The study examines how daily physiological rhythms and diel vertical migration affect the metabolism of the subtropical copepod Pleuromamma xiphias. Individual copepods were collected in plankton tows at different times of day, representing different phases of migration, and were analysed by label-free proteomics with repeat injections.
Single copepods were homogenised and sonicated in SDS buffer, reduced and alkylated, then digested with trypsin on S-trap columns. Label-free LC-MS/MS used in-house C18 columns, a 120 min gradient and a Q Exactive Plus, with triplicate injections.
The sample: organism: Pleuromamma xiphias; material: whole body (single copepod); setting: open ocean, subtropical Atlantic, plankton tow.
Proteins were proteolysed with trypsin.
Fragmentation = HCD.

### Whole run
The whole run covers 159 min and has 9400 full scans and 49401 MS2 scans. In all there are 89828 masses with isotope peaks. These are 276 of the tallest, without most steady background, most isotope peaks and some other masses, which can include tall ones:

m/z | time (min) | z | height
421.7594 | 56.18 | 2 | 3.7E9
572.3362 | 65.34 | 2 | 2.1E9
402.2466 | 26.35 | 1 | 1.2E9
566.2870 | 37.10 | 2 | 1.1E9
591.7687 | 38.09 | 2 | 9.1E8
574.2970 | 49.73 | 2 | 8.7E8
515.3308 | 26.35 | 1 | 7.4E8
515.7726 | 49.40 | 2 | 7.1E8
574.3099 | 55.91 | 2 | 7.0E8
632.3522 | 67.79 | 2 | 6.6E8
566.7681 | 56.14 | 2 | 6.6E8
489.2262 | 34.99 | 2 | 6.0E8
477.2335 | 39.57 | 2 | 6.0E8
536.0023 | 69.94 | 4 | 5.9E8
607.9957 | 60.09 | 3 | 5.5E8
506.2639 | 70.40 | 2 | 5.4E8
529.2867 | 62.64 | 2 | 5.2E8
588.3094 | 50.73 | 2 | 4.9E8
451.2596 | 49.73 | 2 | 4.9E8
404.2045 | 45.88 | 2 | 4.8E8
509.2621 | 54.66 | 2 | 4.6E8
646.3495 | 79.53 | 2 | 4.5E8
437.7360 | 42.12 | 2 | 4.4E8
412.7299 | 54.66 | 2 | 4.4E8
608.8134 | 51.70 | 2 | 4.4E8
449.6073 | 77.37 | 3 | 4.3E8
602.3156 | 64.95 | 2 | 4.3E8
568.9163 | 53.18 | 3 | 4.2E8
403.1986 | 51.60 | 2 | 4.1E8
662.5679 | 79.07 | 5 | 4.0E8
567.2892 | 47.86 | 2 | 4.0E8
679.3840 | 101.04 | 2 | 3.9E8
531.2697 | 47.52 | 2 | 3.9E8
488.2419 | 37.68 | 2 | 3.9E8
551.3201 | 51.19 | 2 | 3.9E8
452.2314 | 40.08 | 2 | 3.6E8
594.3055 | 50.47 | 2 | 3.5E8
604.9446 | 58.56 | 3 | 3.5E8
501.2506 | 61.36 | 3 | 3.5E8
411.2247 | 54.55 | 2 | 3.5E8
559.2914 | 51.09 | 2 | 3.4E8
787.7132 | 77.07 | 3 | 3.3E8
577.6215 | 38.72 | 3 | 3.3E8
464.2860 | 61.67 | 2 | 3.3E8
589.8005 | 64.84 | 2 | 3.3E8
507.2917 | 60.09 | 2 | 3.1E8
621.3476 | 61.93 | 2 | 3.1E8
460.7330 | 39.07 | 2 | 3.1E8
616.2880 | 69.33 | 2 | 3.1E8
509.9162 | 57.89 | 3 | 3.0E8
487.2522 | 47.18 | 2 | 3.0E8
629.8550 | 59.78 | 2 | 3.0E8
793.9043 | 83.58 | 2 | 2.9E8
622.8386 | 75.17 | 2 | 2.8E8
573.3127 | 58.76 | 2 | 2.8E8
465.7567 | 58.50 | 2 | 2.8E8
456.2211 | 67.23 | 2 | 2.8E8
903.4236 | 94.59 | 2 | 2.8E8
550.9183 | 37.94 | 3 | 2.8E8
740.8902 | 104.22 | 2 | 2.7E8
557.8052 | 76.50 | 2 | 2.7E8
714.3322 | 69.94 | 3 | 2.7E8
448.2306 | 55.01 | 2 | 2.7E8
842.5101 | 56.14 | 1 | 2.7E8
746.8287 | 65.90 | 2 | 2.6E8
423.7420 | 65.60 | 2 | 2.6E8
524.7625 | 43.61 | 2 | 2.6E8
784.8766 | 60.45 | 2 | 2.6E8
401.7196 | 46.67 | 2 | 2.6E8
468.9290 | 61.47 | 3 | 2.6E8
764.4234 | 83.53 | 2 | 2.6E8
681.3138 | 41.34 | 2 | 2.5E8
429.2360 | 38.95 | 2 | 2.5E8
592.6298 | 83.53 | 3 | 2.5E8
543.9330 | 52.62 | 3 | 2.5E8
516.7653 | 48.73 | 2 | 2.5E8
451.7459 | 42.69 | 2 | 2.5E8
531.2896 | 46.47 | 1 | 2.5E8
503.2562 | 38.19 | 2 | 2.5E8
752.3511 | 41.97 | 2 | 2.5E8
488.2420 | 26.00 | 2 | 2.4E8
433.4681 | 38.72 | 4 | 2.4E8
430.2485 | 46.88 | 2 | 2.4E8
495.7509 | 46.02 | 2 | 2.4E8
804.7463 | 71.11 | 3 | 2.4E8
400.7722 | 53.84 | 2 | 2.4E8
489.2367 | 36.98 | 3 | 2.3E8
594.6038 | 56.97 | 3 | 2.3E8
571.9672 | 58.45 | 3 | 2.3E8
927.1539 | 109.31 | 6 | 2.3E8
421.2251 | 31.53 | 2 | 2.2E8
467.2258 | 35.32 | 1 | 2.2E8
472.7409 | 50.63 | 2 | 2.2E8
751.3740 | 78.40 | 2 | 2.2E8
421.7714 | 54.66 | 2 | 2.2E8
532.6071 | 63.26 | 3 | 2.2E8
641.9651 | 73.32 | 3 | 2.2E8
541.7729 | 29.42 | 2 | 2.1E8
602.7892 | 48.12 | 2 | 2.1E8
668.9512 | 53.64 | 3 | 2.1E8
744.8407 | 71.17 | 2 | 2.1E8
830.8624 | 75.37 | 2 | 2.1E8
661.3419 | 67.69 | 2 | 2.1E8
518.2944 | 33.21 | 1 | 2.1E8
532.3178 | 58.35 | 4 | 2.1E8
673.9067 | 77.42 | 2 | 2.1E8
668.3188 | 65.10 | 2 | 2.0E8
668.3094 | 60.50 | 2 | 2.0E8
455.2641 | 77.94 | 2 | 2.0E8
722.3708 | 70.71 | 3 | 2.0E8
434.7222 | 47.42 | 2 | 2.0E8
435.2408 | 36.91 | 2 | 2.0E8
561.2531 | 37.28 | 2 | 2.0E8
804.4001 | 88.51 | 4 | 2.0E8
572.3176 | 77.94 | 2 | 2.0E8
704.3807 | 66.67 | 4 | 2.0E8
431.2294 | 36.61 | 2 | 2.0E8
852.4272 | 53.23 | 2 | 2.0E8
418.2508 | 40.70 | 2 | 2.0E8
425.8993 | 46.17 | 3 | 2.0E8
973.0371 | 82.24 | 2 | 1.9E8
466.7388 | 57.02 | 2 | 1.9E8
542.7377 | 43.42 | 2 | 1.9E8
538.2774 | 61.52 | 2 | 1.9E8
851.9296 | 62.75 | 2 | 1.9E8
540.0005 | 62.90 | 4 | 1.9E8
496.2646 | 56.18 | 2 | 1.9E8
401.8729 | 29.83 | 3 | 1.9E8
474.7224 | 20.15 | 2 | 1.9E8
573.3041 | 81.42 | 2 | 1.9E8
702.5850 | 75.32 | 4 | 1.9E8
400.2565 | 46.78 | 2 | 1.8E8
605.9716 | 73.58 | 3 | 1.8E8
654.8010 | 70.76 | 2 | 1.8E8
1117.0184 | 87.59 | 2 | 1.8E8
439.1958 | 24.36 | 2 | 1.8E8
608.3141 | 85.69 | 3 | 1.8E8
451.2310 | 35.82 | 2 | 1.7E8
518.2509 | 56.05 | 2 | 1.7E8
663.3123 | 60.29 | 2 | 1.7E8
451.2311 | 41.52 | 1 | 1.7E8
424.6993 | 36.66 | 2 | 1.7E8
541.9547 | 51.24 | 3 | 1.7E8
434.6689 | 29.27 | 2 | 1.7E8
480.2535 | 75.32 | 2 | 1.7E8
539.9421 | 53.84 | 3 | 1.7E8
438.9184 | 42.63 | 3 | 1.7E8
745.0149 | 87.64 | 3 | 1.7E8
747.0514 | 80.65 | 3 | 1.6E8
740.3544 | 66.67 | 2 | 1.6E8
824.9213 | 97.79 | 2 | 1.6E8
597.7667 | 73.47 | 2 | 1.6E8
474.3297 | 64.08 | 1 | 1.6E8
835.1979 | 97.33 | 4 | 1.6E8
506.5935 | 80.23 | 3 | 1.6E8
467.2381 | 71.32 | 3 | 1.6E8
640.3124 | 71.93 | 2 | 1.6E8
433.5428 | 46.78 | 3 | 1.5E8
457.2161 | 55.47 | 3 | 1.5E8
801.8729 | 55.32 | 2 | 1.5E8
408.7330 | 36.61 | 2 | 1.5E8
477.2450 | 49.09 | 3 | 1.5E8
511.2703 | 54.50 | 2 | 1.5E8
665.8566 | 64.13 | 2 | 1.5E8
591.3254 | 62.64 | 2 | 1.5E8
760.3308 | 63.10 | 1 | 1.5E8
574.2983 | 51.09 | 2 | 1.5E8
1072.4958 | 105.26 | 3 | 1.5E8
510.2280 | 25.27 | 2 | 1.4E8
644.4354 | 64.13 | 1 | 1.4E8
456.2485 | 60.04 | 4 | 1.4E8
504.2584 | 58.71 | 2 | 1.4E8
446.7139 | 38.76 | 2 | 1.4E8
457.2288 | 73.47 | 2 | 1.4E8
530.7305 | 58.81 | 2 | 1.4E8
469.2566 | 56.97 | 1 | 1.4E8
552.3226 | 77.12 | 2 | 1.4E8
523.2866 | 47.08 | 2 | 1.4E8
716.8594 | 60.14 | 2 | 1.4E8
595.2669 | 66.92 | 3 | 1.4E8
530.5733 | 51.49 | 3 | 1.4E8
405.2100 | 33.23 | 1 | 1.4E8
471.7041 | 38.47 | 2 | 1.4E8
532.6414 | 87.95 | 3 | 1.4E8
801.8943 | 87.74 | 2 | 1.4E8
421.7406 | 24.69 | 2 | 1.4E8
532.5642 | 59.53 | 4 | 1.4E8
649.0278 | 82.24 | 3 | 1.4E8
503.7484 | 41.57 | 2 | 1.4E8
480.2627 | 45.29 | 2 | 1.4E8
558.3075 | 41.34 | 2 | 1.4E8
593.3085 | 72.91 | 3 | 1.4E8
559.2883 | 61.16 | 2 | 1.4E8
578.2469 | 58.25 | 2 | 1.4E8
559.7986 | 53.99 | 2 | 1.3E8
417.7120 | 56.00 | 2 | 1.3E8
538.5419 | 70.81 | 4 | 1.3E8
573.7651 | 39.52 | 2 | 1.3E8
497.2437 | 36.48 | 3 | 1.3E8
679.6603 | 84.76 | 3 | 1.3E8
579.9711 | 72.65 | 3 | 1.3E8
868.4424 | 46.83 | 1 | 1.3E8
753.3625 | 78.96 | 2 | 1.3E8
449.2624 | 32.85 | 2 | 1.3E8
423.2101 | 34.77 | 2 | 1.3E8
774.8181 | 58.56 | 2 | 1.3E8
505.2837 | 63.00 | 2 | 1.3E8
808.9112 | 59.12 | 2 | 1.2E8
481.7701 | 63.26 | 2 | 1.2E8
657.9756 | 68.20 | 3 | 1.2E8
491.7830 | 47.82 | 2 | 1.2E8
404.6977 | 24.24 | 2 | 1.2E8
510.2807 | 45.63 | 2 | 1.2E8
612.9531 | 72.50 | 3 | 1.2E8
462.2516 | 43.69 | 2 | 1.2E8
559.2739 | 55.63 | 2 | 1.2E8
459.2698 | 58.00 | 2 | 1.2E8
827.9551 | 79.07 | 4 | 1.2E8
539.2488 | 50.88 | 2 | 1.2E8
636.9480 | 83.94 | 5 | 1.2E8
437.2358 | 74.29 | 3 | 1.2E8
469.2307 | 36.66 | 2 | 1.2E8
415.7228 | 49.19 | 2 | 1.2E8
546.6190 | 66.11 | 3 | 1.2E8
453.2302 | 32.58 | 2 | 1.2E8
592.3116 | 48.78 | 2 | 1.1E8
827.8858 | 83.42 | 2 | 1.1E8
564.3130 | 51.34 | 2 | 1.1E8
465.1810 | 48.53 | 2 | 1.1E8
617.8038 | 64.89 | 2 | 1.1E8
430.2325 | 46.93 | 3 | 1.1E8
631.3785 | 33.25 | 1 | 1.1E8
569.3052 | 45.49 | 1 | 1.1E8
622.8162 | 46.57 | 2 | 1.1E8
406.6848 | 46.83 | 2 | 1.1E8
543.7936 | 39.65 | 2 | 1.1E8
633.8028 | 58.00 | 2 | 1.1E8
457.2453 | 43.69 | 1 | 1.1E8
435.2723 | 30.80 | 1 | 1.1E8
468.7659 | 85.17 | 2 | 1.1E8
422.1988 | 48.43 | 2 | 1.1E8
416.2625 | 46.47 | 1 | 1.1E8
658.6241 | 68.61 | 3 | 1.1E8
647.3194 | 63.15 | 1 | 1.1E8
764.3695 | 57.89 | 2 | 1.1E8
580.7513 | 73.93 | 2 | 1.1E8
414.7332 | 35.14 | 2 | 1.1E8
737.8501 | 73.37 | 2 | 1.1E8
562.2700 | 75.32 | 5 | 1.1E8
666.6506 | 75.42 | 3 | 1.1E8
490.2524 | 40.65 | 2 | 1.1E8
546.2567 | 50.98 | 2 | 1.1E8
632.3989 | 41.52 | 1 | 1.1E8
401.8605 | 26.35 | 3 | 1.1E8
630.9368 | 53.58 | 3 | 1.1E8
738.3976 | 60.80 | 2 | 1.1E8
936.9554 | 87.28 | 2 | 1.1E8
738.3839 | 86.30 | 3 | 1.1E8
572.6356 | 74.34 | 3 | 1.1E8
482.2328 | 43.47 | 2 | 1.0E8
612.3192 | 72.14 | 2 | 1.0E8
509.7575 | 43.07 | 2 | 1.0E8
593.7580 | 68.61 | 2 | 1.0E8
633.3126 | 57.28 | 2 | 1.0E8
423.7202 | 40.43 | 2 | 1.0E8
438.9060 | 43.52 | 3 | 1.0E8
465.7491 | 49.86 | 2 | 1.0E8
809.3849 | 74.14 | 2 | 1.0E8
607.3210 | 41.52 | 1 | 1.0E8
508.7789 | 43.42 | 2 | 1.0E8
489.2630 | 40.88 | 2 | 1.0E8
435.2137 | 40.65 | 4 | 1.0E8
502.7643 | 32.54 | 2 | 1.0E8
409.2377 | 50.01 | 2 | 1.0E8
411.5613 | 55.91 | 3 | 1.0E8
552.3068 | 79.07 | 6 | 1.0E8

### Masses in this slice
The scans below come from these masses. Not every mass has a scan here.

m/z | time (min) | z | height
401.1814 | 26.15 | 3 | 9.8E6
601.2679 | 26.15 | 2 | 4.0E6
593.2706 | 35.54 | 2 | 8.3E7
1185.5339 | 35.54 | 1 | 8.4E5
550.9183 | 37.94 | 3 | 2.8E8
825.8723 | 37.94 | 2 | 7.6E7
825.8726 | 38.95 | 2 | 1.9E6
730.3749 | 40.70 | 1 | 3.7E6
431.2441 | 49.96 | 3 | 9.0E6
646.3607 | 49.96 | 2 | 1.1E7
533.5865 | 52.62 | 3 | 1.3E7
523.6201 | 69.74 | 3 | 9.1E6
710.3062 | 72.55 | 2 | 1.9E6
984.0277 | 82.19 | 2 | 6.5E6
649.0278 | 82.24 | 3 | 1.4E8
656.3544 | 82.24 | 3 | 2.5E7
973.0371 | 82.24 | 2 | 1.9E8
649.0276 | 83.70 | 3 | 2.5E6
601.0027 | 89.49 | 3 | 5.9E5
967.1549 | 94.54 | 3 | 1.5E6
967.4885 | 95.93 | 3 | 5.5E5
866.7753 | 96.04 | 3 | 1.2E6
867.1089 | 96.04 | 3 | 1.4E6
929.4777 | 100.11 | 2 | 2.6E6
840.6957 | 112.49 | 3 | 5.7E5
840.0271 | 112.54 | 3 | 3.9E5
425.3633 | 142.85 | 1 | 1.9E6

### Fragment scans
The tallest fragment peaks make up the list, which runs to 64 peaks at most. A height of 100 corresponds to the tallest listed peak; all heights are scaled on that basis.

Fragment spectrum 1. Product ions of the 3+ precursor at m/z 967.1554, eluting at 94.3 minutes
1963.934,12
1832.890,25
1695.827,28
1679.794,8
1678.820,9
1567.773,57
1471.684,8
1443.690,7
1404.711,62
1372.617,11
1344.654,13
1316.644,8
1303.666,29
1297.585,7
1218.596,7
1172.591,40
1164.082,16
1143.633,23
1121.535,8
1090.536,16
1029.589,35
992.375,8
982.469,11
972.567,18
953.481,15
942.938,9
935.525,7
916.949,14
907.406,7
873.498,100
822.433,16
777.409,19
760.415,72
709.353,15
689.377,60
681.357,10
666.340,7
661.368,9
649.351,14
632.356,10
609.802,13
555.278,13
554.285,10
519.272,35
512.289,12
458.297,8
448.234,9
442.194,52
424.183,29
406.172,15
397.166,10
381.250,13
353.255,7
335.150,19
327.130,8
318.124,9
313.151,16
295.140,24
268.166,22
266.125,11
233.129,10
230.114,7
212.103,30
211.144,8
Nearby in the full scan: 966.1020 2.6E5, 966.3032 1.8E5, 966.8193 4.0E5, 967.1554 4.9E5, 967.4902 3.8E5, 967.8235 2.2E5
Sequences that fit:
1. QPGGVEAGLVMHQYQC(cam)NGVLAGIAIC(cam)R picked at isotope +1, probable
Ion assignments:
335.15: y_2 +C(cam)R
448.23: y_3 +I
519.27: y_4 +A
632.36: y_5 +I
689.38: y_6 +G
760.42: y_7 +A
873.50: y_8 +L
972.57: y_9 +V
1029.59: y_10 +G
1143.63: y_11 +N
1303.67: y_12 +C(cam)
318.12: y_2-NH3
212.10: int(PGG)
397.17: int(MHQ)

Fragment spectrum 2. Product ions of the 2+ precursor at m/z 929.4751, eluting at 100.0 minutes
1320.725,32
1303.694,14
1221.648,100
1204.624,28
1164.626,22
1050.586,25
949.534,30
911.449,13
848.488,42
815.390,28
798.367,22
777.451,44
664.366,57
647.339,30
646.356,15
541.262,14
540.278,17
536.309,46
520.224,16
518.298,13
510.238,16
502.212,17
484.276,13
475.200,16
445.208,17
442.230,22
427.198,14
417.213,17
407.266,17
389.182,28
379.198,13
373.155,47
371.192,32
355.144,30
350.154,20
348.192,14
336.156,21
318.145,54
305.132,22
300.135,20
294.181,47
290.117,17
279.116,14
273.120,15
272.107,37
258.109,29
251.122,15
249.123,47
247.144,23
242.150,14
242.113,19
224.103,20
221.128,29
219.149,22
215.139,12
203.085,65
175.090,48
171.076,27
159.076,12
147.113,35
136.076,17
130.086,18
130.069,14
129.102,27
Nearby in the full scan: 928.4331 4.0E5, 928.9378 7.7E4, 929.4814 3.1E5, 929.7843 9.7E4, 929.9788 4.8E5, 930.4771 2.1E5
Sequences that fit: none found

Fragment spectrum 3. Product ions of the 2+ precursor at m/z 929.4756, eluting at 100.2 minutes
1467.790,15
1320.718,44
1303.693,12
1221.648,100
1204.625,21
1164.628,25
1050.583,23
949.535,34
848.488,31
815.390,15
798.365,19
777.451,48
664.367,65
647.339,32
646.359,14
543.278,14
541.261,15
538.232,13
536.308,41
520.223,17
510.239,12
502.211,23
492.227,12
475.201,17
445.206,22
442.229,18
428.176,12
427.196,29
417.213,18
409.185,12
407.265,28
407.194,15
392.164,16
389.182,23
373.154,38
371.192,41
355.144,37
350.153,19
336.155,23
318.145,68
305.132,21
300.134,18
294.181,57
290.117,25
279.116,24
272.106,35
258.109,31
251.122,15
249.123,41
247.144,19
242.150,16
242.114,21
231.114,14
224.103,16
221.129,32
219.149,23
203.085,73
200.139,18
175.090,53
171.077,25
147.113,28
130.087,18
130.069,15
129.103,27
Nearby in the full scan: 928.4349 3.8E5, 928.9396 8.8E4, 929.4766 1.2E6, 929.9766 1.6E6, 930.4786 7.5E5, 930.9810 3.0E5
Sequences that fit: unassigned

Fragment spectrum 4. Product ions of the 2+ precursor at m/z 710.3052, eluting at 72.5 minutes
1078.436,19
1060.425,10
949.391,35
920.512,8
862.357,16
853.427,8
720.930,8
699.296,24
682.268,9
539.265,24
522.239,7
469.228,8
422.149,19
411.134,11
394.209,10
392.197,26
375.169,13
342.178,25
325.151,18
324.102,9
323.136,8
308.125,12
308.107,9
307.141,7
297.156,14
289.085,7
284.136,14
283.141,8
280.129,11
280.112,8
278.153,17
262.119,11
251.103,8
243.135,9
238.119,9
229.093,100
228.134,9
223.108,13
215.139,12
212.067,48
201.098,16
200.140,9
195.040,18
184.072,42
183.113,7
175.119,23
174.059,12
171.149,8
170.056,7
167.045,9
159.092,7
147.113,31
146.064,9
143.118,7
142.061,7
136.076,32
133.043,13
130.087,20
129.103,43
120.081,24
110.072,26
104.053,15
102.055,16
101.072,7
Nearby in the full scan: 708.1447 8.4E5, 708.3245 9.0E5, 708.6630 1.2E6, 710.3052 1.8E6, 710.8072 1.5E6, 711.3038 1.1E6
Sequences that fit:
1. NNLESYC(cam)FNMK, secure
Ion assignments:
147.11: y_1 +K
278.15: y_2 +M
392.20: y_3 +N
539.27: y_4 +F
699.30: y_5 +C(cam)
862.36: y_6 +Y
949.39: y_7 +S
1078.44: y_8 +E
229.09: b_2 +NN
342.18: b_3 +L
129.10: y_1-H2O
130.09: y_1-NH3
375.17: y_3-NH3
522.24: y_4-NH3
682.27: y_5-NH3
1060.43: y_8-H2O
212.07: b_2-NH3
325.15: b_3-NH3
201.10: a_2
200.14: int(NL-CO)
215.14: int(LE-CO)
223.11: int(SY-CO)
228.13: int(NL)
243.14: int(LE)
251.10: int(SY)
262.12: int(FN)
280.11: int(C(cam)F-CO)
308.11: int(C(cam)F)
324.10: int(YC(cam))
411.13: int(SYC(cam))
422.15: int(C(cam)FN)
102.06: imm. E
104.05: imm. M
120.08: imm. F
133.04: imm. C(cam)
136.08: imm. Y

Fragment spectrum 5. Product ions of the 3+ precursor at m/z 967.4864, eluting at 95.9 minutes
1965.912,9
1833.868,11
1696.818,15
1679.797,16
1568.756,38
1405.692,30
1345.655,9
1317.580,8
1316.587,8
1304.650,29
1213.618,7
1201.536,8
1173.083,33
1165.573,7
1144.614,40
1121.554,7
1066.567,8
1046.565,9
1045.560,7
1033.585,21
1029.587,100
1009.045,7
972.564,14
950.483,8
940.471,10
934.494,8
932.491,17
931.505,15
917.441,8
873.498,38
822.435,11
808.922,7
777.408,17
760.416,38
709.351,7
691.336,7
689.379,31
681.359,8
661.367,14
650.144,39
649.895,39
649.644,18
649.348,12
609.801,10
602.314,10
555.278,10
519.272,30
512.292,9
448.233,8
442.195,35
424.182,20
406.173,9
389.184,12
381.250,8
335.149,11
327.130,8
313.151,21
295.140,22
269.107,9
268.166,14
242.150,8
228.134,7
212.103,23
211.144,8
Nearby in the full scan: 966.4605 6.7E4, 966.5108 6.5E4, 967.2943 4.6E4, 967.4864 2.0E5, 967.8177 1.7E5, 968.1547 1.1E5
Sequences that fit:
1. QPGGVEAGLVMHQYQC(cam)N(deam)GVLAGIAIC(cam)R picked at isotope +1, probable
Ion assignments:
335.15: y_2 +C(cam)R
448.23: y_3 +I
519.27: y_4 +A
689.38: y_6 +GI
760.42: y_7 +A
873.50: y_8 +L
972.56: y_9 +V
1029.59: y_10 +G
1144.61: y_11 +N(deam)
1304.65: b_13
212.10: int(PGG)
242.15: int(AGL)

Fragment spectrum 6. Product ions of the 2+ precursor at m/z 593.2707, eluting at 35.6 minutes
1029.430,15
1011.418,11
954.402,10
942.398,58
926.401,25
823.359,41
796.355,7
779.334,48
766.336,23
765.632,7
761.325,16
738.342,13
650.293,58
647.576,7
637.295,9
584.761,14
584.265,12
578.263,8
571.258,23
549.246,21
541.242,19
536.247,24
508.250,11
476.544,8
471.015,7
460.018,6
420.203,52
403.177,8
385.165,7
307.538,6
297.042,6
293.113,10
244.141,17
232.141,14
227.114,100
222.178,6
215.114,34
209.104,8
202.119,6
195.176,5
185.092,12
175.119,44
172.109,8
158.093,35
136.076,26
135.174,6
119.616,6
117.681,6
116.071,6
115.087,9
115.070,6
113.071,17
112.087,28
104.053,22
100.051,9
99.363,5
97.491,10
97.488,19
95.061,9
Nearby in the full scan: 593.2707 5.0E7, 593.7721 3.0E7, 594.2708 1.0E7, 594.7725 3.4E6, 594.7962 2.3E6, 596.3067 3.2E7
Sequences that fit:
1. SRYETEGMGR, secure
Ion assignments:
175.12: y_1 +R
232.14: y_2 +G
420.20: y_4 +GM
549.25: y_5 +E
650.29: y_6 +T
779.33: y_7 +E
942.40: y_8 +Y
244.14: b_2 +SR
536.25: b_4 +YE
637.30: b_5 +T
766.34: b_6 +E
823.36: b_7 +G
954.40: b_8 +M
1011.42: b_9 +G
158.09: y_1-NH3
215.11: y_2-NH3
403.18: y_4-NH3
761.33: y_7-H2O
541.24: y_9-NH3++
227.11: b_2-NH3
508.25: a_4
738.34: a_6
926.40: a_8
584.27: precursor-H2O++
584.76: precursor-NH3++
293.11: int(YE)
104.05: imm. M
112.09: imm. R-NH3
136.08: imm. Y

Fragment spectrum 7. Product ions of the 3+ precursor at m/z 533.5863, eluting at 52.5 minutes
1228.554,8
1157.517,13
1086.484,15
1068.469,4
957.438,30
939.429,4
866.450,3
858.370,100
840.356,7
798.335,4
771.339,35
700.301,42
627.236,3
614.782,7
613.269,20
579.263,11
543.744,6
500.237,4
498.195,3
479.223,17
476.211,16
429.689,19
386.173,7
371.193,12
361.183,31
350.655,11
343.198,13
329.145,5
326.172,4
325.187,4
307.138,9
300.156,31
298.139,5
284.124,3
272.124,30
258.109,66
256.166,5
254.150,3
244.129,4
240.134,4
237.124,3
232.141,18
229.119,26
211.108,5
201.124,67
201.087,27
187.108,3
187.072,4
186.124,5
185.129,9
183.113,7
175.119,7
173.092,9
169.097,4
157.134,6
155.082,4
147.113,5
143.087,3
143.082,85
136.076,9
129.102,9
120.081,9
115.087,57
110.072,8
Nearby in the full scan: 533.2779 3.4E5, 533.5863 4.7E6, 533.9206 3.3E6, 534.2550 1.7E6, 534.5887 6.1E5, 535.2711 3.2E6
Sequences that fit: no confident match

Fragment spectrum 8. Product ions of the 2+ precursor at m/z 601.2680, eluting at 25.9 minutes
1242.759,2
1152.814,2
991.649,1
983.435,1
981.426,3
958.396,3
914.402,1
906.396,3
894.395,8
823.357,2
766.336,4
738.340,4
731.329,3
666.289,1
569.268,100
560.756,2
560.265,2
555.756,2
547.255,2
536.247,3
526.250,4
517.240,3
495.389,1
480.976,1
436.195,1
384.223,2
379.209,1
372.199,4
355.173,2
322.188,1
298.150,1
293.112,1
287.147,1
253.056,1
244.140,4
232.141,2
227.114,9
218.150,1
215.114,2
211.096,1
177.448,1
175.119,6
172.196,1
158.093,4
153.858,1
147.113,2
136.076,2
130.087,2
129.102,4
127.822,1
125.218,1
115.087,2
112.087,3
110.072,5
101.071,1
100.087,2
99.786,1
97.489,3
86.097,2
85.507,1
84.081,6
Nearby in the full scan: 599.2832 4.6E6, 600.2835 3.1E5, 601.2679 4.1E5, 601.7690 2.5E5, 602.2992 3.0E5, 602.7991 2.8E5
Compared with scan 6, the neutral mass is about 15.99 Da heavier. Recurring here: that scan's b_2, b_4, b_6, b_7, y_1 and y_2. Moved by the same mass: scan 6's y_4 to 436.20, y_6 to 666.29, y_8 to 958.40.
Sequences that fit:
1. SRYETEGM(ox)GR, secure
Ion assignments:
175.12: y_1 +R
232.14: y_2 +G
436.20: y_4 +GM(ox)
666.29: y_6 +TE
958.40: y_8 +YE
244.14: b_2 +SR
536.25: b_4 +YE
766.34: b_6 +TE
823.36: b_7 +G
158.09: y_1-NH3
215.11: y_2-NH3
372.20: y_4-CH4SO
731.33: y_7-CH4SO
894.40: y_8-CH4SO
227.11: b_2-NH3
906.40: b_8-CH4SO
379.21: a_3
738.34: a_6
569.27: precursor-CH4SO++
112.09: imm. R-NH3
136.08: imm. Y

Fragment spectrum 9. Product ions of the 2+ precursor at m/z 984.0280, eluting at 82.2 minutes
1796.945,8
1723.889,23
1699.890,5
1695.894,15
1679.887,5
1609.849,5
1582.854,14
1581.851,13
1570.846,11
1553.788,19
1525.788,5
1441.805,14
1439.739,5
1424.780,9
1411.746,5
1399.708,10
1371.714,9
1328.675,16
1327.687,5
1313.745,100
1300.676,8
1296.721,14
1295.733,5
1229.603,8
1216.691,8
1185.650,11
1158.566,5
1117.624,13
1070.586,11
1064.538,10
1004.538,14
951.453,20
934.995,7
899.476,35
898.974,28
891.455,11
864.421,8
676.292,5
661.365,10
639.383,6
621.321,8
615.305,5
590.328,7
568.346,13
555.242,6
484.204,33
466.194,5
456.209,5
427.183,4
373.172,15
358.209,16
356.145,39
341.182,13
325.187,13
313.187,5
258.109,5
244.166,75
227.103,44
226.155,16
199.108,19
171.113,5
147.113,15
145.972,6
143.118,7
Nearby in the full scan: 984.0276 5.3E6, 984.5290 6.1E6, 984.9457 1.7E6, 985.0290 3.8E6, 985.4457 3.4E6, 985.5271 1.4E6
Sequences that fit:
1. VAPEEQPVLLTEAPLNPK with a sodium ion in place of a proton (+21.982 Da) (unlocalised), probable
Ion assignments:
147.11: y_1 +K
244.17: y_2 +P
358.21: y_3 +N
568.35: y_5 +PL
639.38: y_6 +A
891.46: y_8 +TE(na)
1004.54: y_9 +L
1117.62: y_10 +L
1216.69: y_11 +V
1313.75: y_12 +P
1441.81: y_13 +Q
1570.85: y_14 +E
1699.89: y_15 +E
1796.95: y_16 +P
898.97: y_16++
171.11: b_2 +VA
1328.68: b_12
1399.71: b_13 +A
1609.85: b_15 +PL
1723.89: b_16 +N
226.16: y_2-H2O
341.18: y_3-NH3
1295.73: y_12-H2O
1296.72: y_12-NH3
1424.78: y_13-NH3
143.12: a_2
1300.68: a_12
1371.71: a_13
1581.85: a_15
1695.89: a_16
199.11: int(PE-CO)
227.10: int(PE)
258.11: int(EQ)
325.19: int(QPV)
356.15: int(PEE)
427.18: int(APEE)
484.20: int(PEEQ)
899.48: y_16++ isotope
1582.85: a_15 isotope

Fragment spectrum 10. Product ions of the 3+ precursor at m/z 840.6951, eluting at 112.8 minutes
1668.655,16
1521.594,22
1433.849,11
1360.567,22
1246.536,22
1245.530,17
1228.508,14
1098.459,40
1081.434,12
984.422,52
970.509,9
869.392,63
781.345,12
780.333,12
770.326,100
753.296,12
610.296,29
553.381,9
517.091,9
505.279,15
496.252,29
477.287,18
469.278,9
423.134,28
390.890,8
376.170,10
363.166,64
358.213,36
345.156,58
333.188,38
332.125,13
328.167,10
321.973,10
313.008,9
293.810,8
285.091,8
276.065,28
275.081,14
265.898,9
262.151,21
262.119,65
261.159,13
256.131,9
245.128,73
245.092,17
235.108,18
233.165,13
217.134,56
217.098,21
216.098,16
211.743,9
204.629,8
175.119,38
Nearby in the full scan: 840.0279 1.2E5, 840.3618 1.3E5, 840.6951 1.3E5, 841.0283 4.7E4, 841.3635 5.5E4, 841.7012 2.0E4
Sequences that fit:
1. FNTMPFLFC(cam)DFNDVC(cam)NYASR picked at isotope +2, secure
Ion assignments:
175.12: y_1 +R
262.15: y_2 +S
333.19: y_3 +A
496.25: y_4 +Y
610.30: y_5 +N
770.33: y_6 +C(cam)
869.39: y_7 +V
984.42: y_8 +D
1098.46: y_9 +N
1245.53: y_10 +F
1360.57: y_11 +D
262.12: b_2 +FN
363.17: b_3 +T
753.30: y_6-NH3
1081.43: y_9-NH3
1228.51: y_10-NH3
245.09: b_2-NH3
345.16: b_3-H2O
216.10: int(NT)
217.13: int(PF-CO)
233.17: int(FL-CO)
235.11: int(YA)
245.13: int(PF)
261.16: int(FL)
275.08: int(C(cam)N)
276.07: int(C(cam)D)
358.21: int(PFL)
376.17: int(MPF)
423.13: int(FC(cam)D)
505.28: int(PFLF)
1246.54: y_10 isotope

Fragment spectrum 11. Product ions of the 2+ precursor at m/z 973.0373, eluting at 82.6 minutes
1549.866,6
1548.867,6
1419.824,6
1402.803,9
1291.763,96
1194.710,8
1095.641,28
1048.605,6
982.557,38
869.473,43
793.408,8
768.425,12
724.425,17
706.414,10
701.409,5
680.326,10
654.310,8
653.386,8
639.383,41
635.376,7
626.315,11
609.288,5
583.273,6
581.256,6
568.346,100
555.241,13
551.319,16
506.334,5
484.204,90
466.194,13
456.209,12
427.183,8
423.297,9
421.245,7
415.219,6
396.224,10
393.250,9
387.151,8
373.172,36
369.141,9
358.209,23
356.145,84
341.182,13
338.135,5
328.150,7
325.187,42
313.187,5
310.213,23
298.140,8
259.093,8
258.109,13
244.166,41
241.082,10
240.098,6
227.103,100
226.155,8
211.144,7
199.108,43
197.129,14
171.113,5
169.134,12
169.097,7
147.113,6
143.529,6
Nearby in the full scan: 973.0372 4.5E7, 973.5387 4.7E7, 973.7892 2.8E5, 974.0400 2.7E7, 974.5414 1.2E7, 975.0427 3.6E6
Compared with scan 9, this peptide measures about 21.98 Da lighter. The peaks in common include scan 9's b_2, y_1, y_2, y_3, y_5 and y_6. Shifted by that mass: that scan's y_8 to 869.47, y_9 to 982.56, y_10 to 1095.64, y_11 to 1194.71, y_12 to 1291.76.
Sequences that fit:
1. VAPEEQPVLLTEAPLNPK, secure
Ion assignments:
147.11: y_1 +K
244.17: y_2 +P
358.21: y_3 +N
568.35: y_5 +PL
639.38: y_6 +A
768.43: y_7 +E
869.47: y_8 +T
982.56: y_9 +L
1095.64: y_10 +L
1194.71: y_11 +V
1291.76: y_12 +P
1419.82: y_13 +Q
1548.87: y_14 +E
171.11: b_2 +VA
654.31: b_6
226.16: y_2-H2O
341.18: y_3-NH3
551.32: y_5-NH3
1402.80: y_13-NH3
701.41: y_13-H2O++
626.32: a_6
169.10: int(AP)
169.13: int(PV-CO)
197.13: int(PV)
199.11: int(PE-CO)
211.14: int(PL)
227.10: int(PE)
240.10: int(EQ-H2O)
241.08: int(EE-H2O)
258.11: int(EQ)
259.09: int(EE)
298.14: int(APE)
310.21: int(PVL)
325.19: int(QPV)
338.14: int(PEE-H2O)
356.15: int(PEE)
369.14: int(EEQ-H2O)
387.15: int(EEQ)
396.22: int(APLN)
415.22: int(LTEA)
423.30: int(PVLL)
427.18: int(APEE)
484.20: int(PEEQ)
581.26: int(PEEQP)
653.39: int(PVLLTE)
680.33: int(PEEQPV)
1549.87: y_14 isotope

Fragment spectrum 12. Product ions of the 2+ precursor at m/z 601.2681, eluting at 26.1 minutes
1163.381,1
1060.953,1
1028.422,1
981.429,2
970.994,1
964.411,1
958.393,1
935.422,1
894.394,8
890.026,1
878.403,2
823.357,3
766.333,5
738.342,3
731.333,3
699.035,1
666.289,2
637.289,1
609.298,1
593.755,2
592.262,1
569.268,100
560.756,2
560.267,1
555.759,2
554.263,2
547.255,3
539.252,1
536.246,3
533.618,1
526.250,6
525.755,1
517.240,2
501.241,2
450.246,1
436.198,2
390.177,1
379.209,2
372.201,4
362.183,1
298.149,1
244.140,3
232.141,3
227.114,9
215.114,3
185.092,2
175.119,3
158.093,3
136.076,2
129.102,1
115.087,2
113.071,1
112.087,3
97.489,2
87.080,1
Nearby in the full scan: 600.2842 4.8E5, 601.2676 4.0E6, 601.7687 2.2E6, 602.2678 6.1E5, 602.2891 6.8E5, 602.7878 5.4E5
Same precursor as scan 8 and at about the same time. Shared peaks include that scan's b_4, b_6, b_7, y_1, y_2, y_4, y_6 and y_8.
Sequences that fit:
1. SRYETEGM(ox)GR, secure
Ion assignments:
175.12: y_1 +R
232.14: y_2 +G
436.20: y_4 +GM(ox)
666.29: y_6 +TE
958.39: y_8 +YE
244.14: b_2 +SR
536.25: b_4 +YE
637.29: b_5 +T
766.33: b_6 +E
823.36: b_7 +G
158.09: y_1-NH3
215.11: y_2-NH3
372.20: y_4-CH4SO
501.24: y_5-CH4SO
731.33: y_7-CH4SO
894.39: y_8-CH4SO
227.11: b_2-NH3
390.18: b_3-NH3
379.21: a_3
609.30: a_5
738.34: a_6
569.27: precursor-CH4SO++
592.26: precursor-H2O++
112.09: imm. R-NH3
136.08: imm. Y

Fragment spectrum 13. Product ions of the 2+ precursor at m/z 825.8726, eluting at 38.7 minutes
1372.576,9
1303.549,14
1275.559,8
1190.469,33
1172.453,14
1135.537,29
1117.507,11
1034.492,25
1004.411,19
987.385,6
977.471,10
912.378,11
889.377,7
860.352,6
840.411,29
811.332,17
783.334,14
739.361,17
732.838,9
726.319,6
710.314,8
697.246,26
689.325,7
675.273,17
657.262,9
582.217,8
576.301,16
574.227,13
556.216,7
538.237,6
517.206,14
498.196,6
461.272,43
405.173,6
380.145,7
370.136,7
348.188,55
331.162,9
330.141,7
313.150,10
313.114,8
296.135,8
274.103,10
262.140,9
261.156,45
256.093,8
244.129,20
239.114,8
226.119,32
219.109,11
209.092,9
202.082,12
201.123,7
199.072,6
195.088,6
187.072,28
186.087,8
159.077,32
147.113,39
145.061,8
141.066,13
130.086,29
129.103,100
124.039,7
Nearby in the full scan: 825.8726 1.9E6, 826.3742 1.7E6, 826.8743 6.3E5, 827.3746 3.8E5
Sequences that fit:
1. GESGGQTGHTYDISNK, secure
Ion assignments:
147.11: y_1 +K
261.16: y_2 +N
348.19: y_3 +S
461.27: y_4 +I
576.30: y_5 +D
739.36: y_6 +Y
840.41: y_7 +T
977.47: y_8 +H
1034.49: y_9 +G
1135.54: y_10 +T
689.33: y_13++ +GGQ
732.84: y_14++ +S
187.07: b_2 +GE
274.10: b_3 +S
811.33: b_9
912.38: b_10 +T
1190.47: b_12 +YD
1303.55: b_13 +I
129.10: y_1-H2O
130.09: y_1-NH3
244.13: y_2-NH3
331.16: y_3-NH3
256.09: b_3-H2O
313.11: b_4-H2O
370.14: b_5-H2O
498.20: b_6-H2O
1172.45: b_12-H2O
1372.58: b_14-H2O
159.08: a_2
783.33: a_9
1275.56: a_13
145.06: int(SG)
186.09: int(GQ)
195.09: int(GH)
201.12: int(IS)
202.08: int(SN)
239.11: int(HT)
296.14: int(TGH)
330.14: int(SGGQ)
380.15: int(TYD)
517.21: int(HTYD)

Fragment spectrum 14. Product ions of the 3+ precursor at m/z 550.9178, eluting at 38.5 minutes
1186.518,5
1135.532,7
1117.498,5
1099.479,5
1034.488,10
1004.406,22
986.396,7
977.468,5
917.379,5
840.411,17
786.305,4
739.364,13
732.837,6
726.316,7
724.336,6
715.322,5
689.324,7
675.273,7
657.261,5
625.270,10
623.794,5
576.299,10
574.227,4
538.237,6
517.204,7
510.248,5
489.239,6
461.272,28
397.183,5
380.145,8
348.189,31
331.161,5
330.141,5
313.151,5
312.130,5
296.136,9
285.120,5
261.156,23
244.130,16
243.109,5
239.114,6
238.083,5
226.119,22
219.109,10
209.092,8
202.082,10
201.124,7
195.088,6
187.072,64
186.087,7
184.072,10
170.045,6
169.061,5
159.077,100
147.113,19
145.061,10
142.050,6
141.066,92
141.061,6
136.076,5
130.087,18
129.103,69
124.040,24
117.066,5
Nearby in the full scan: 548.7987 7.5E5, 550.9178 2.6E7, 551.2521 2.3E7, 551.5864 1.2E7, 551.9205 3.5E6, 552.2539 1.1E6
Same neutral mass as scan 13, in a different charge state and at about the same time. The peaks in common include scan 13's y_5, y_6, y_7, y_8, y_9, y_10, y_13++ and y_14++.
Sequences that fit:
1. GESGGQTGHTYDISNK, secure
Ion assignments:
147.11: y_1 +K
261.16: y_2 +N
348.19: y_3 +S
461.27: y_4 +I
576.30: y_5 +D
739.36: y_6 +Y
840.41: y_7 +T
977.47: y_8 +H
489.24: y_8++
1034.49: y_9 +G
1135.53: y_10 +T
689.32: y_13++ +GGQ
732.84: y_14++ +S
187.07: b_2 +GE
129.10: y_1-H2O
130.09: y_1-NH3
244.13: y_2-NH3
331.16: y_3-NH3
623.79: y_11-NH3++
169.06: b_2-H2O
159.08: a_2
117.07: int(SG-CO)
145.06: int(SG)
184.07: int(SN-H2O)
186.09: int(GQ)
195.09: int(GH)
201.12: int(IS)
202.08: int(SN)
239.11: int(HT)
243.11: int(GGQ)
296.14: int(TGH)
330.14: int(SGGQ)
380.15: int(TYD)
397.18: int(TGHT)
517.20: int(HTYD)
136.08: imm. Y

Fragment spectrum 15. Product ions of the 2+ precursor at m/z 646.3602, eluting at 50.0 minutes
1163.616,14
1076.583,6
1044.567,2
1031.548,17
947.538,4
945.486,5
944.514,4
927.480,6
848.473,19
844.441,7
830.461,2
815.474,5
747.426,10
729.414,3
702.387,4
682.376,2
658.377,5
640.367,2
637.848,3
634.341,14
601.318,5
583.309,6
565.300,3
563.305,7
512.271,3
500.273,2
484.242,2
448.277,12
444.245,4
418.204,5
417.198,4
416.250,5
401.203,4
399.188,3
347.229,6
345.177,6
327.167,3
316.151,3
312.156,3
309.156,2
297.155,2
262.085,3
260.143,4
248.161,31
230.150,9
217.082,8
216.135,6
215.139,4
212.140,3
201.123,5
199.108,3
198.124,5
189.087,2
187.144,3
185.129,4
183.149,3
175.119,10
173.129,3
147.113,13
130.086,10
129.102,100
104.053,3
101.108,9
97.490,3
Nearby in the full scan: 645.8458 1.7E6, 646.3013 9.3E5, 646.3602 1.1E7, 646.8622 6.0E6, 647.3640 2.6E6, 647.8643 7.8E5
Sequences that fit:
1. KAE(me)TTLADTVTK, favoured
Ion assignments:
147.11: y_1 +K
248.16: y_2 +T
347.23: y_3 +V
448.28: y_4 +T
563.31: y_5 +D
634.34: y_6 +A
747.43: y_7 +L
848.47: y_8 +T
1163.62: y_11 +AE(me)T
444.25: b_4
658.38: b_6 +TL
729.41: b_7 +A
844.44: b_8 +D
945.49: b_9 +T
1044.57: b_10 +V
129.10: y_1-H2O
130.09: y_1-NH3
230.15: y_2-H2O
830.46: y_8-H2O
640.37: b_6-H2O
927.48: b_9-H2O
101.11: a_1
416.25: a_4
637.85: precursor-NH3++
173.13: int(TV-CO)
185.13: int(LA)
187.14: int(TL-CO)
189.09: int(DT-CO)
201.12: int(TV)
215.14: int(TL)
217.08: int(DT)
316.15: int(AE(me)T)
401.20: int(TLAD)
417.20: int(AE(me)TT)

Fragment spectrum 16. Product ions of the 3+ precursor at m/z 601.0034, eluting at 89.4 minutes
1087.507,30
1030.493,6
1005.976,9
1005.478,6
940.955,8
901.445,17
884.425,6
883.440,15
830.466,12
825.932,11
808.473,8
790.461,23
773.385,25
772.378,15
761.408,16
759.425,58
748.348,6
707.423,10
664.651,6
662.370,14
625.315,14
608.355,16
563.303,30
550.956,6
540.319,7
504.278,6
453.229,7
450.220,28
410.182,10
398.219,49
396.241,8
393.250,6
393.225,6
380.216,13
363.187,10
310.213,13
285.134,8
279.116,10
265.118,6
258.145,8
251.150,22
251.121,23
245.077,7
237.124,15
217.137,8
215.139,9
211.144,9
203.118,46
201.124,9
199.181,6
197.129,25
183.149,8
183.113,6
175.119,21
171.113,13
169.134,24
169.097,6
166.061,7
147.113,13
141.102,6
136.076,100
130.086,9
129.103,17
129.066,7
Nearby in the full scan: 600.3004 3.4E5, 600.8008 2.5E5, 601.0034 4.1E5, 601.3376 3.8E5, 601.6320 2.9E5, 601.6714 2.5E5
Sequences that fit:
1. IHFPLVTYAPVISSEK, secure
Ion assignments:
147.11: y_1 +K
363.19: y_3 +SE
450.22: y_4 +S
563.30: y_5 +I
662.37: y_6 +V
759.43: y_7 +P
380.22: y_7++
830.47: y_8 +A
251.15: b_2 +IH
398.22: b_3 +F
608.36: b_5 +PL
707.42: b_6 +V
808.47: b_7 +T
129.10: y_1-H2O
130.09: y_1-NH3
258.15: y_2-H2O
790.46: b_7-H2O
141.10: int(AP-CO)
169.10: int(AP)
169.13: int(PV-CO)
183.11: int(VT-H2O)
183.15: int(PL-CO)
197.13: int(PV)
201.12: int(VT)
211.14: int(PL)
237.12: int(TY-CO)
265.12: int(TY)
285.13: int(HF)
310.21: int(PLV)
136.08: imm. Y

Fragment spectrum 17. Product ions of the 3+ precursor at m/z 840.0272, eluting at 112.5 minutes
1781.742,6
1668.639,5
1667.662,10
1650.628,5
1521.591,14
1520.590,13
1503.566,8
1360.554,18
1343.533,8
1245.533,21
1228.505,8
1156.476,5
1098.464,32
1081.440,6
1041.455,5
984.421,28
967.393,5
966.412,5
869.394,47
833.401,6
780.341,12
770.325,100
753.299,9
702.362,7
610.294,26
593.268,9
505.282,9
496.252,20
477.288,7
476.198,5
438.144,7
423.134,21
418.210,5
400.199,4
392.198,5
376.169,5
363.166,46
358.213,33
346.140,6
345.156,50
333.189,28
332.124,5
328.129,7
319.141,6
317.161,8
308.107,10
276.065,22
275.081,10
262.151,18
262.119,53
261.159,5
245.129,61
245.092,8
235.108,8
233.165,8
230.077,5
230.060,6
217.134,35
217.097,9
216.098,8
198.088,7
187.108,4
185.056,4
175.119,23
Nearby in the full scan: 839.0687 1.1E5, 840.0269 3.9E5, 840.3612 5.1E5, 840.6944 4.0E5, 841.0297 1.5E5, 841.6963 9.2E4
Sequences that fit:
1. FNTMPFLFC(cam)DFNDVC(cam)NYASR, secure
Ion assignments:
175.12: y_1 +R
262.15: y_2 +S
333.19: y_3 +A
496.25: y_4 +Y
610.29: y_5 +N
770.33: y_6 +C(cam)
869.39: y_7 +V
984.42: y_8 +D
1098.46: y_9 +N
1245.53: y_10 +F
1360.55: y_11 +D
1520.59: y_12 +C(cam)
1667.66: y_13 +F
262.12: b_2 +FN
363.17: b_3 +T
593.27: y_5-NH3
753.30: y_6-NH3
966.41: y_8-H2O
967.39: y_8-NH3
1081.44: y_9-NH3
1228.51: y_10-NH3
1343.53: y_11-NH3
1503.57: y_12-NH3
1650.63: y_13-NH3
245.09: b_2-NH3
345.16: b_3-H2O
346.14: b_3-NH3
476.20: b_4-H2O
833.40: b_7-H2O
198.09: int(NT-H2O)
216.10: int(NT)
217.13: int(PF-CO)
230.08: int(ND)
233.17: int(FL-CO)
235.11: int(YA)
245.13: int(PF)
261.16: int(FL)
275.08: int(C(cam)N)
276.07: int(C(cam)D)
308.11: int(FC(cam))
358.21: int(PFL)
376.17: int(MPF)
423.13: int(FC(cam)D)
438.14: int(C(cam)NY)
505.28: int(PFLF)
780.34: int(PFLFC(cam)D)
1521.59: y_12 isotope

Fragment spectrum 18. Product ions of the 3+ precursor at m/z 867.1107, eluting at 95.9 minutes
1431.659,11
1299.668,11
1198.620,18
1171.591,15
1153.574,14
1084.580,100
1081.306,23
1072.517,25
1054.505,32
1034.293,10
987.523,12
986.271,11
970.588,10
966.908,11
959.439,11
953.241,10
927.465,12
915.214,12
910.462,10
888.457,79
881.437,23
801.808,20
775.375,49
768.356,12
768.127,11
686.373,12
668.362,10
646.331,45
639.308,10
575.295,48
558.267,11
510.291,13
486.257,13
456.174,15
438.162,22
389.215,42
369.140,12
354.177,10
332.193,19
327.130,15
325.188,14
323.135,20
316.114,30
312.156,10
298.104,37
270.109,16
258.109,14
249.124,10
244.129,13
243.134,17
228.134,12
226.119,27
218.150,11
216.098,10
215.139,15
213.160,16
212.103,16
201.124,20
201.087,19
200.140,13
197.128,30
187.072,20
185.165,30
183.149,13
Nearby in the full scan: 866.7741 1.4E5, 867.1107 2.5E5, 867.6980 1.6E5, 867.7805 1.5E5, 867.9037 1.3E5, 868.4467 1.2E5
Sequences that fit:
1. EGEVGLEDKIVQ(deam)TNPVLEAWGNAK picked at isotope +2, favoured
2. EGEVGLEDKIVQTNPVLEAWGNAK picked at isotope +3, outside chance
Ion assignments for the leading candidate:
218.15: y_2 +AK
332.19: y_3 +N
389.22: y_4 +G
575.30: y_5 +W
646.33: y_6 +A
775.38: y_7 +E
888.46: y_8 +L
987.52: y_9 +V
1084.58: y_10 +P
1198.62: y_11 +N
1299.67: y_12 +T
187.07: b_2 +EG
316.11: b_3 +E
200.14: y_2-H2O
201.12: y_2-NH3
558.27: y_5-NH3
298.10: b_3-H2O
185.17: int(IV-CO)
197.13: int(PV)
201.09: int(EA)
212.10: int(NP)
213.16: int(IV)
215.14: int(LE-CO)
216.10: int(TN)
243.13: int(LE)
244.13: int(DK)
486.26: int(LEDK)
510.29: int(PVLEA)

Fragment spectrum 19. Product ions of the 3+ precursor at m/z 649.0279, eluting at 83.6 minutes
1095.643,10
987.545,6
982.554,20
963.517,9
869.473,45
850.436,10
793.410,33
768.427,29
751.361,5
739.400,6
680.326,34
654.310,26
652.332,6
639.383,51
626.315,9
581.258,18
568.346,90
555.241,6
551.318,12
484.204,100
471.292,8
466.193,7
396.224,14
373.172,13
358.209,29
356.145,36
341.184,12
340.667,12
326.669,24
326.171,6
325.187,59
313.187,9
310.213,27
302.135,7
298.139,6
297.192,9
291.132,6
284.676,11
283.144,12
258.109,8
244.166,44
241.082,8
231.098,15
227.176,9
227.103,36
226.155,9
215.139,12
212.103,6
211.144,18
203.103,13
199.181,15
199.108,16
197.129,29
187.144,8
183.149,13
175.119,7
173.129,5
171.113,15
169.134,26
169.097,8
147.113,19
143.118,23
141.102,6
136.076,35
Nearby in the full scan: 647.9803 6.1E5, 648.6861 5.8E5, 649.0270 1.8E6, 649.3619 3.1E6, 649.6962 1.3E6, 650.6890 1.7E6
The same neutral mass as scan 11, in a different charge state. Recurring here: that scan's y_2, y_3, y_5, y_6, y_7, y_8, y_9 and y_10.
Sequences that fit:
1. VAPEEQPVLLTEAPLNPK, secure
Ion assignments:
147.11: y_1 +K
244.17: y_2 +P
358.21: y_3 +N
471.29: y_4 +L
568.35: y_5 +P
284.68: y_5++
639.38: y_6 +A
768.43: y_7 +E
869.47: y_8 +T
982.55: y_9 +L
1095.64: y_10 +L
171.11: b_2 +VA
654.31: b_6
751.36: b_7 +P
850.44: b_8 +V
963.52: b_9 +L
226.16: y_2-H2O
341.18: y_3-NH3
551.32: y_5-NH3
143.12: a_2
626.32: a_6
298.14: int(APE)
302.14: int(TEA)
310.21: int(PVL)
325.19: int(QPV)
356.15: int(PEE)
396.22: int(APLN)
484.20: int(PEEQ)
581.26: int(PEEQP)
680.33: int(PEEQPV)

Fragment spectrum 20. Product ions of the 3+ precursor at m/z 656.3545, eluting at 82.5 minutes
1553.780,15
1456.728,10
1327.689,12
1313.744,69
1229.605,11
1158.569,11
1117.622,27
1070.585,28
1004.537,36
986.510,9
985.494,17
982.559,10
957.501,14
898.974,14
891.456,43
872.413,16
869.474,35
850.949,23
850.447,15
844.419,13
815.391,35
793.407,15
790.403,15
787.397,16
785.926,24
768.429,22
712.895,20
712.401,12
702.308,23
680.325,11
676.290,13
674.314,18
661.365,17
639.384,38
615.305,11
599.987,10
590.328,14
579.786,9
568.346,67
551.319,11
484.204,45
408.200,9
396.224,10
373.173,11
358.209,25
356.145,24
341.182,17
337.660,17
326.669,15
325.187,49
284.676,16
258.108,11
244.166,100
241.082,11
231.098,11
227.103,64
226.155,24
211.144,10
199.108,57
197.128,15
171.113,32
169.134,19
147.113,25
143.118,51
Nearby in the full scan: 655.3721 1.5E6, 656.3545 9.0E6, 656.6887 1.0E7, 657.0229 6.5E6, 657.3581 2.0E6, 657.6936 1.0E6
Same neutral mass as scan 9, in a different charge state and at about the same time. Recurring here: that scan's y_3, y_5, y_6, y_8, y_9, y_10, y_12 and y_16++.
Sequences that fit:
1. VAPEEQPVLLTEAPLNPK with a sodium ion in place of a proton (+21.982 Da) (unlocalised), probable
Ion assignments:
147.11: y_1 +K
244.17: y_2 +P
358.21: y_3 +N
568.35: y_5 +PL
284.68: y_5++
639.38: y_6 +A
790.40: y_7 +E(na)
891.46: y_8 +T
1004.54: y_9 +L
1117.62: y_10 +L
1313.74: y_12 +PV
785.93: y_14++ +EQ
898.97: y_16++ +PE
171.11: b_2 +VA
226.16: y_2-H2O
341.18: y_3-NH3
551.32: y_5-NH3
712.40: y_13-H2O++
712.90: y_13-NH3++
143.12: a_2
169.13: int(PV-CO)
197.13: int(PV)
199.11: int(PE-CO)
211.14: int(PL)
227.10: int(PE)
258.11: int(EQ)
325.19: int(QPV)
356.15: int(PEE)
396.22: int(APLN)
484.20: int(PEEQ)
680.33: int(PEEQPV)

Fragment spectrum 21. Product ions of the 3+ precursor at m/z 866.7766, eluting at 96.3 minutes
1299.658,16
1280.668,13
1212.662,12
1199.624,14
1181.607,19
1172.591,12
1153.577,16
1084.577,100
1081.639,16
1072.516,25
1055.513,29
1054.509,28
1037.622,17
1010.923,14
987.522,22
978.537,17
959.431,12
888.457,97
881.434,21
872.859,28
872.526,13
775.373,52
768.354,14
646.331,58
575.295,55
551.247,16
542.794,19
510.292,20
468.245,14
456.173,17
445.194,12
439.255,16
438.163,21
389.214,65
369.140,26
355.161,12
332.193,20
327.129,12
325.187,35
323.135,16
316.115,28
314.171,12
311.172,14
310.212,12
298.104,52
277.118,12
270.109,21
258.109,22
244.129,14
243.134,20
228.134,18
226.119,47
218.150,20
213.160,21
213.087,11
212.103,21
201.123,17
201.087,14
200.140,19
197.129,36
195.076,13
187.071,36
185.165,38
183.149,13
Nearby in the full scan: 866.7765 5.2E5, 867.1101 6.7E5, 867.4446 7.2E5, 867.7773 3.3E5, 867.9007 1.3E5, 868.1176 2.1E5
Sequences that fit:
1. EGEVGLEDKIVQTN(deam)PVLEAWGNAK picked at isotope +1, uncertain
2. EGEVGLEDKIVQ(deam)TNPVLEAWGNAK picked at isotope +1, uncertain
Ion assignments for the leading candidate:
218.15: y_2 +AK
332.19: y_3 +N
389.21: y_4 +G
575.30: y_5 +W
646.33: y_6 +A
775.37: y_7 +E
888.46: y_8 +L
987.52: y_9 +V
1084.58: y_10 +P
542.79: y_10++
187.07: b_2 +EG
316.12: b_3 +E
200.14: y_2-H2O
201.12: y_2-NH3
298.10: b_3-H2O
185.17: int(IV-CO)
197.13: int(PV)
201.09: int(EA)
213.09: int(N(deam)P)
213.16: int(IV)
228.13: int(VQ)
243.13: int(LE)
244.13: int(DK)
310.21: int(PVL)
314.17: int(LEA)
439.26: int(PVLE)
510.29: int(PVLEA)

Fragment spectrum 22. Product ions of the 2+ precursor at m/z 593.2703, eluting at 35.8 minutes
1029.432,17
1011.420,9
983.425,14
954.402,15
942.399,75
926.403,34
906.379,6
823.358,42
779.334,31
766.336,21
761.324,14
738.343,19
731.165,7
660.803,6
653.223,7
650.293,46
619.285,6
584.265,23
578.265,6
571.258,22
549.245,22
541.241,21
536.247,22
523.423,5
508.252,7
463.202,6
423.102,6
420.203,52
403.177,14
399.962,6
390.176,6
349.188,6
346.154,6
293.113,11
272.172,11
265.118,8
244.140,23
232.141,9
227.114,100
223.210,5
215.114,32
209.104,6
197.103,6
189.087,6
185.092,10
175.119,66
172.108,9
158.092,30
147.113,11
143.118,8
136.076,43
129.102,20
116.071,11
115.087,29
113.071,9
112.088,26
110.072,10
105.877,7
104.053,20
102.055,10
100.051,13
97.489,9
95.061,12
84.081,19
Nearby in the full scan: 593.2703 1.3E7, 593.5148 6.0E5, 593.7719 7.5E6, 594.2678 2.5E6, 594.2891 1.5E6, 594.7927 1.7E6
Same precursor as scan 6 and at about the same time. Shared peaks include that scan's b_9, y_1, y_2, y_4, y_5, y_6, y_7 and y_8.
Sequences that fit:
1. SRYETEGMGR, secure
Ion assignments:
175.12: y_1 +R
232.14: y_2 +G
420.20: y_4 +GM
549.25: y_5 +E
650.29: y_6 +T
779.33: y_7 +E
390.18: y_7++
942.40: y_8 +Y
244.14: b_2 +SR
536.25: b_4 +YE
766.34: b_6 +TE
823.36: b_7 +G
954.40: b_8 +M
1011.42: b_9 +G
158.09: y_1-NH3
215.11: y_2-NH3
346.15: y_3-NH3
403.18: y_4-NH3
761.32: y_7-H2O
541.24: y_9-NH3++
227.11: b_2-NH3
619.29: b_5-H2O
508.25: a_4
738.34: a_6
926.40: a_8
983.43: a_9
584.27: precursor-H2O++
265.12: int(YE-CO)
293.11: int(YE)
102.06: imm. E
104.05: imm. M
112.09: imm. R-NH3
136.08: imm. Y

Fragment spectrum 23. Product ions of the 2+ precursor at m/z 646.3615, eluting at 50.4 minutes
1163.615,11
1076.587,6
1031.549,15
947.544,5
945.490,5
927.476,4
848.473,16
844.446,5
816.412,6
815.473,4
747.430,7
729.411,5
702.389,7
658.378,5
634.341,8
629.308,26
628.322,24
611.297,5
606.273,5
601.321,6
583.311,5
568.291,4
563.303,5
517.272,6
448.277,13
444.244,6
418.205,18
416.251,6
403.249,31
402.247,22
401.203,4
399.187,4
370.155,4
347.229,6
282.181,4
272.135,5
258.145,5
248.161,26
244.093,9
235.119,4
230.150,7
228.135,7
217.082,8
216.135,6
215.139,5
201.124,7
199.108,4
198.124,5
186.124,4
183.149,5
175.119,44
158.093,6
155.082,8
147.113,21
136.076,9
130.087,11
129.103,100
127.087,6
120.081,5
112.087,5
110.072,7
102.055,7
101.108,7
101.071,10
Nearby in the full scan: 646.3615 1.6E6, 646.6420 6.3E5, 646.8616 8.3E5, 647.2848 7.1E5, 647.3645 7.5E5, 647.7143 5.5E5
Sequences that fit:
1. KAE(me)TTLADTVTK, probable
Ion assignments:
147.11: y_1 +K
248.16: y_2 +T
347.23: y_3 +V
448.28: y_4 +T
563.30: y_5 +D
634.34: y_6 +A
747.43: y_7 +L
848.47: y_8 +T
1163.62: y_11 +AE(me)T
444.24: b_4
658.38: b_6 +TL
729.41: b_7 +A
844.45: b_8 +D
945.49: b_9 +T
129.10: y_1-H2O
130.09: y_1-NH3
230.15: y_2-H2O
927.48: b_9-H2O
101.11: a_1
416.25: a_4
401.20: int(TLAD)

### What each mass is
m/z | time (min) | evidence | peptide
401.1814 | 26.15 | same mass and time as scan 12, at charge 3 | SRYETEGM(ox)GR
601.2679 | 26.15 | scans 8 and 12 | SRYETEGM(ox)GR
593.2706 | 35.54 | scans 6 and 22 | SRYETEGMGR
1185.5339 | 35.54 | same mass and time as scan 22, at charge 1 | SRYETEGMGR
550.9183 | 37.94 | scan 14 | GESGGQTGHTYDISNK
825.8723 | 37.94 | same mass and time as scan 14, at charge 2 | GESGGQTGHTYDISNK
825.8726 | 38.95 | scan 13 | GESGGQTGHTYDISNK
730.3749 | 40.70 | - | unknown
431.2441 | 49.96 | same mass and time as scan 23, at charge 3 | KAE(me)TTLADTVTK
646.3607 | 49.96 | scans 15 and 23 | KAE(me)TTLADTVTK
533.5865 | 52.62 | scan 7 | unknown
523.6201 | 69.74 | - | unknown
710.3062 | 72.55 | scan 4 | NNLESYC(cam)FNMK
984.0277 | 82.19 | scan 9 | VAPEEQPVLLTEAPLNPK with a sodium ion in place of a proton (+21.982 Da); the site is not settled
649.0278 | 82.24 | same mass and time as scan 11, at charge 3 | VAPEEQPVLLTEAPLNPK
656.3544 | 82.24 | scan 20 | VAPEEQPVLLTEAPLNPK plus a sodium ion in place of a proton (+21.982 Da), site not determined
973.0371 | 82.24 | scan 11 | VAPEEQPVLLTEAPLNPK
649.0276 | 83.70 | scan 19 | VAPEEQPVLLTEAPLNPK
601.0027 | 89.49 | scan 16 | IHFPLVTYAPVISSEK
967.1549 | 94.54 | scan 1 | QPGGVEAGLVMHQYQC(cam)NGVLAGIAIC(cam)R picked at isotope +1
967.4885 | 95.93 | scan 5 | QPGGVEAGLVMHQYQC(cam)N(deam)GVLAGIAIC(cam)R picked at isotope +1
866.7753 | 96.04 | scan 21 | EGEVGLEDKIVQTN(deam)PVLEAWGNAK picked at isotope +1 (uncertain)
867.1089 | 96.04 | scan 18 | EGEVGLEDKIVQ(deam)TNPVLEAWGNAK picked at isotope +2 (uncertain)
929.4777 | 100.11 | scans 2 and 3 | unknown
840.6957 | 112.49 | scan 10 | FNTMPFLFC(cam)DFNDVC(cam)NYASR picked at isotope +2
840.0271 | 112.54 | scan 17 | FNTMPFLFC(cam)DFNDVC(cam)NYASR
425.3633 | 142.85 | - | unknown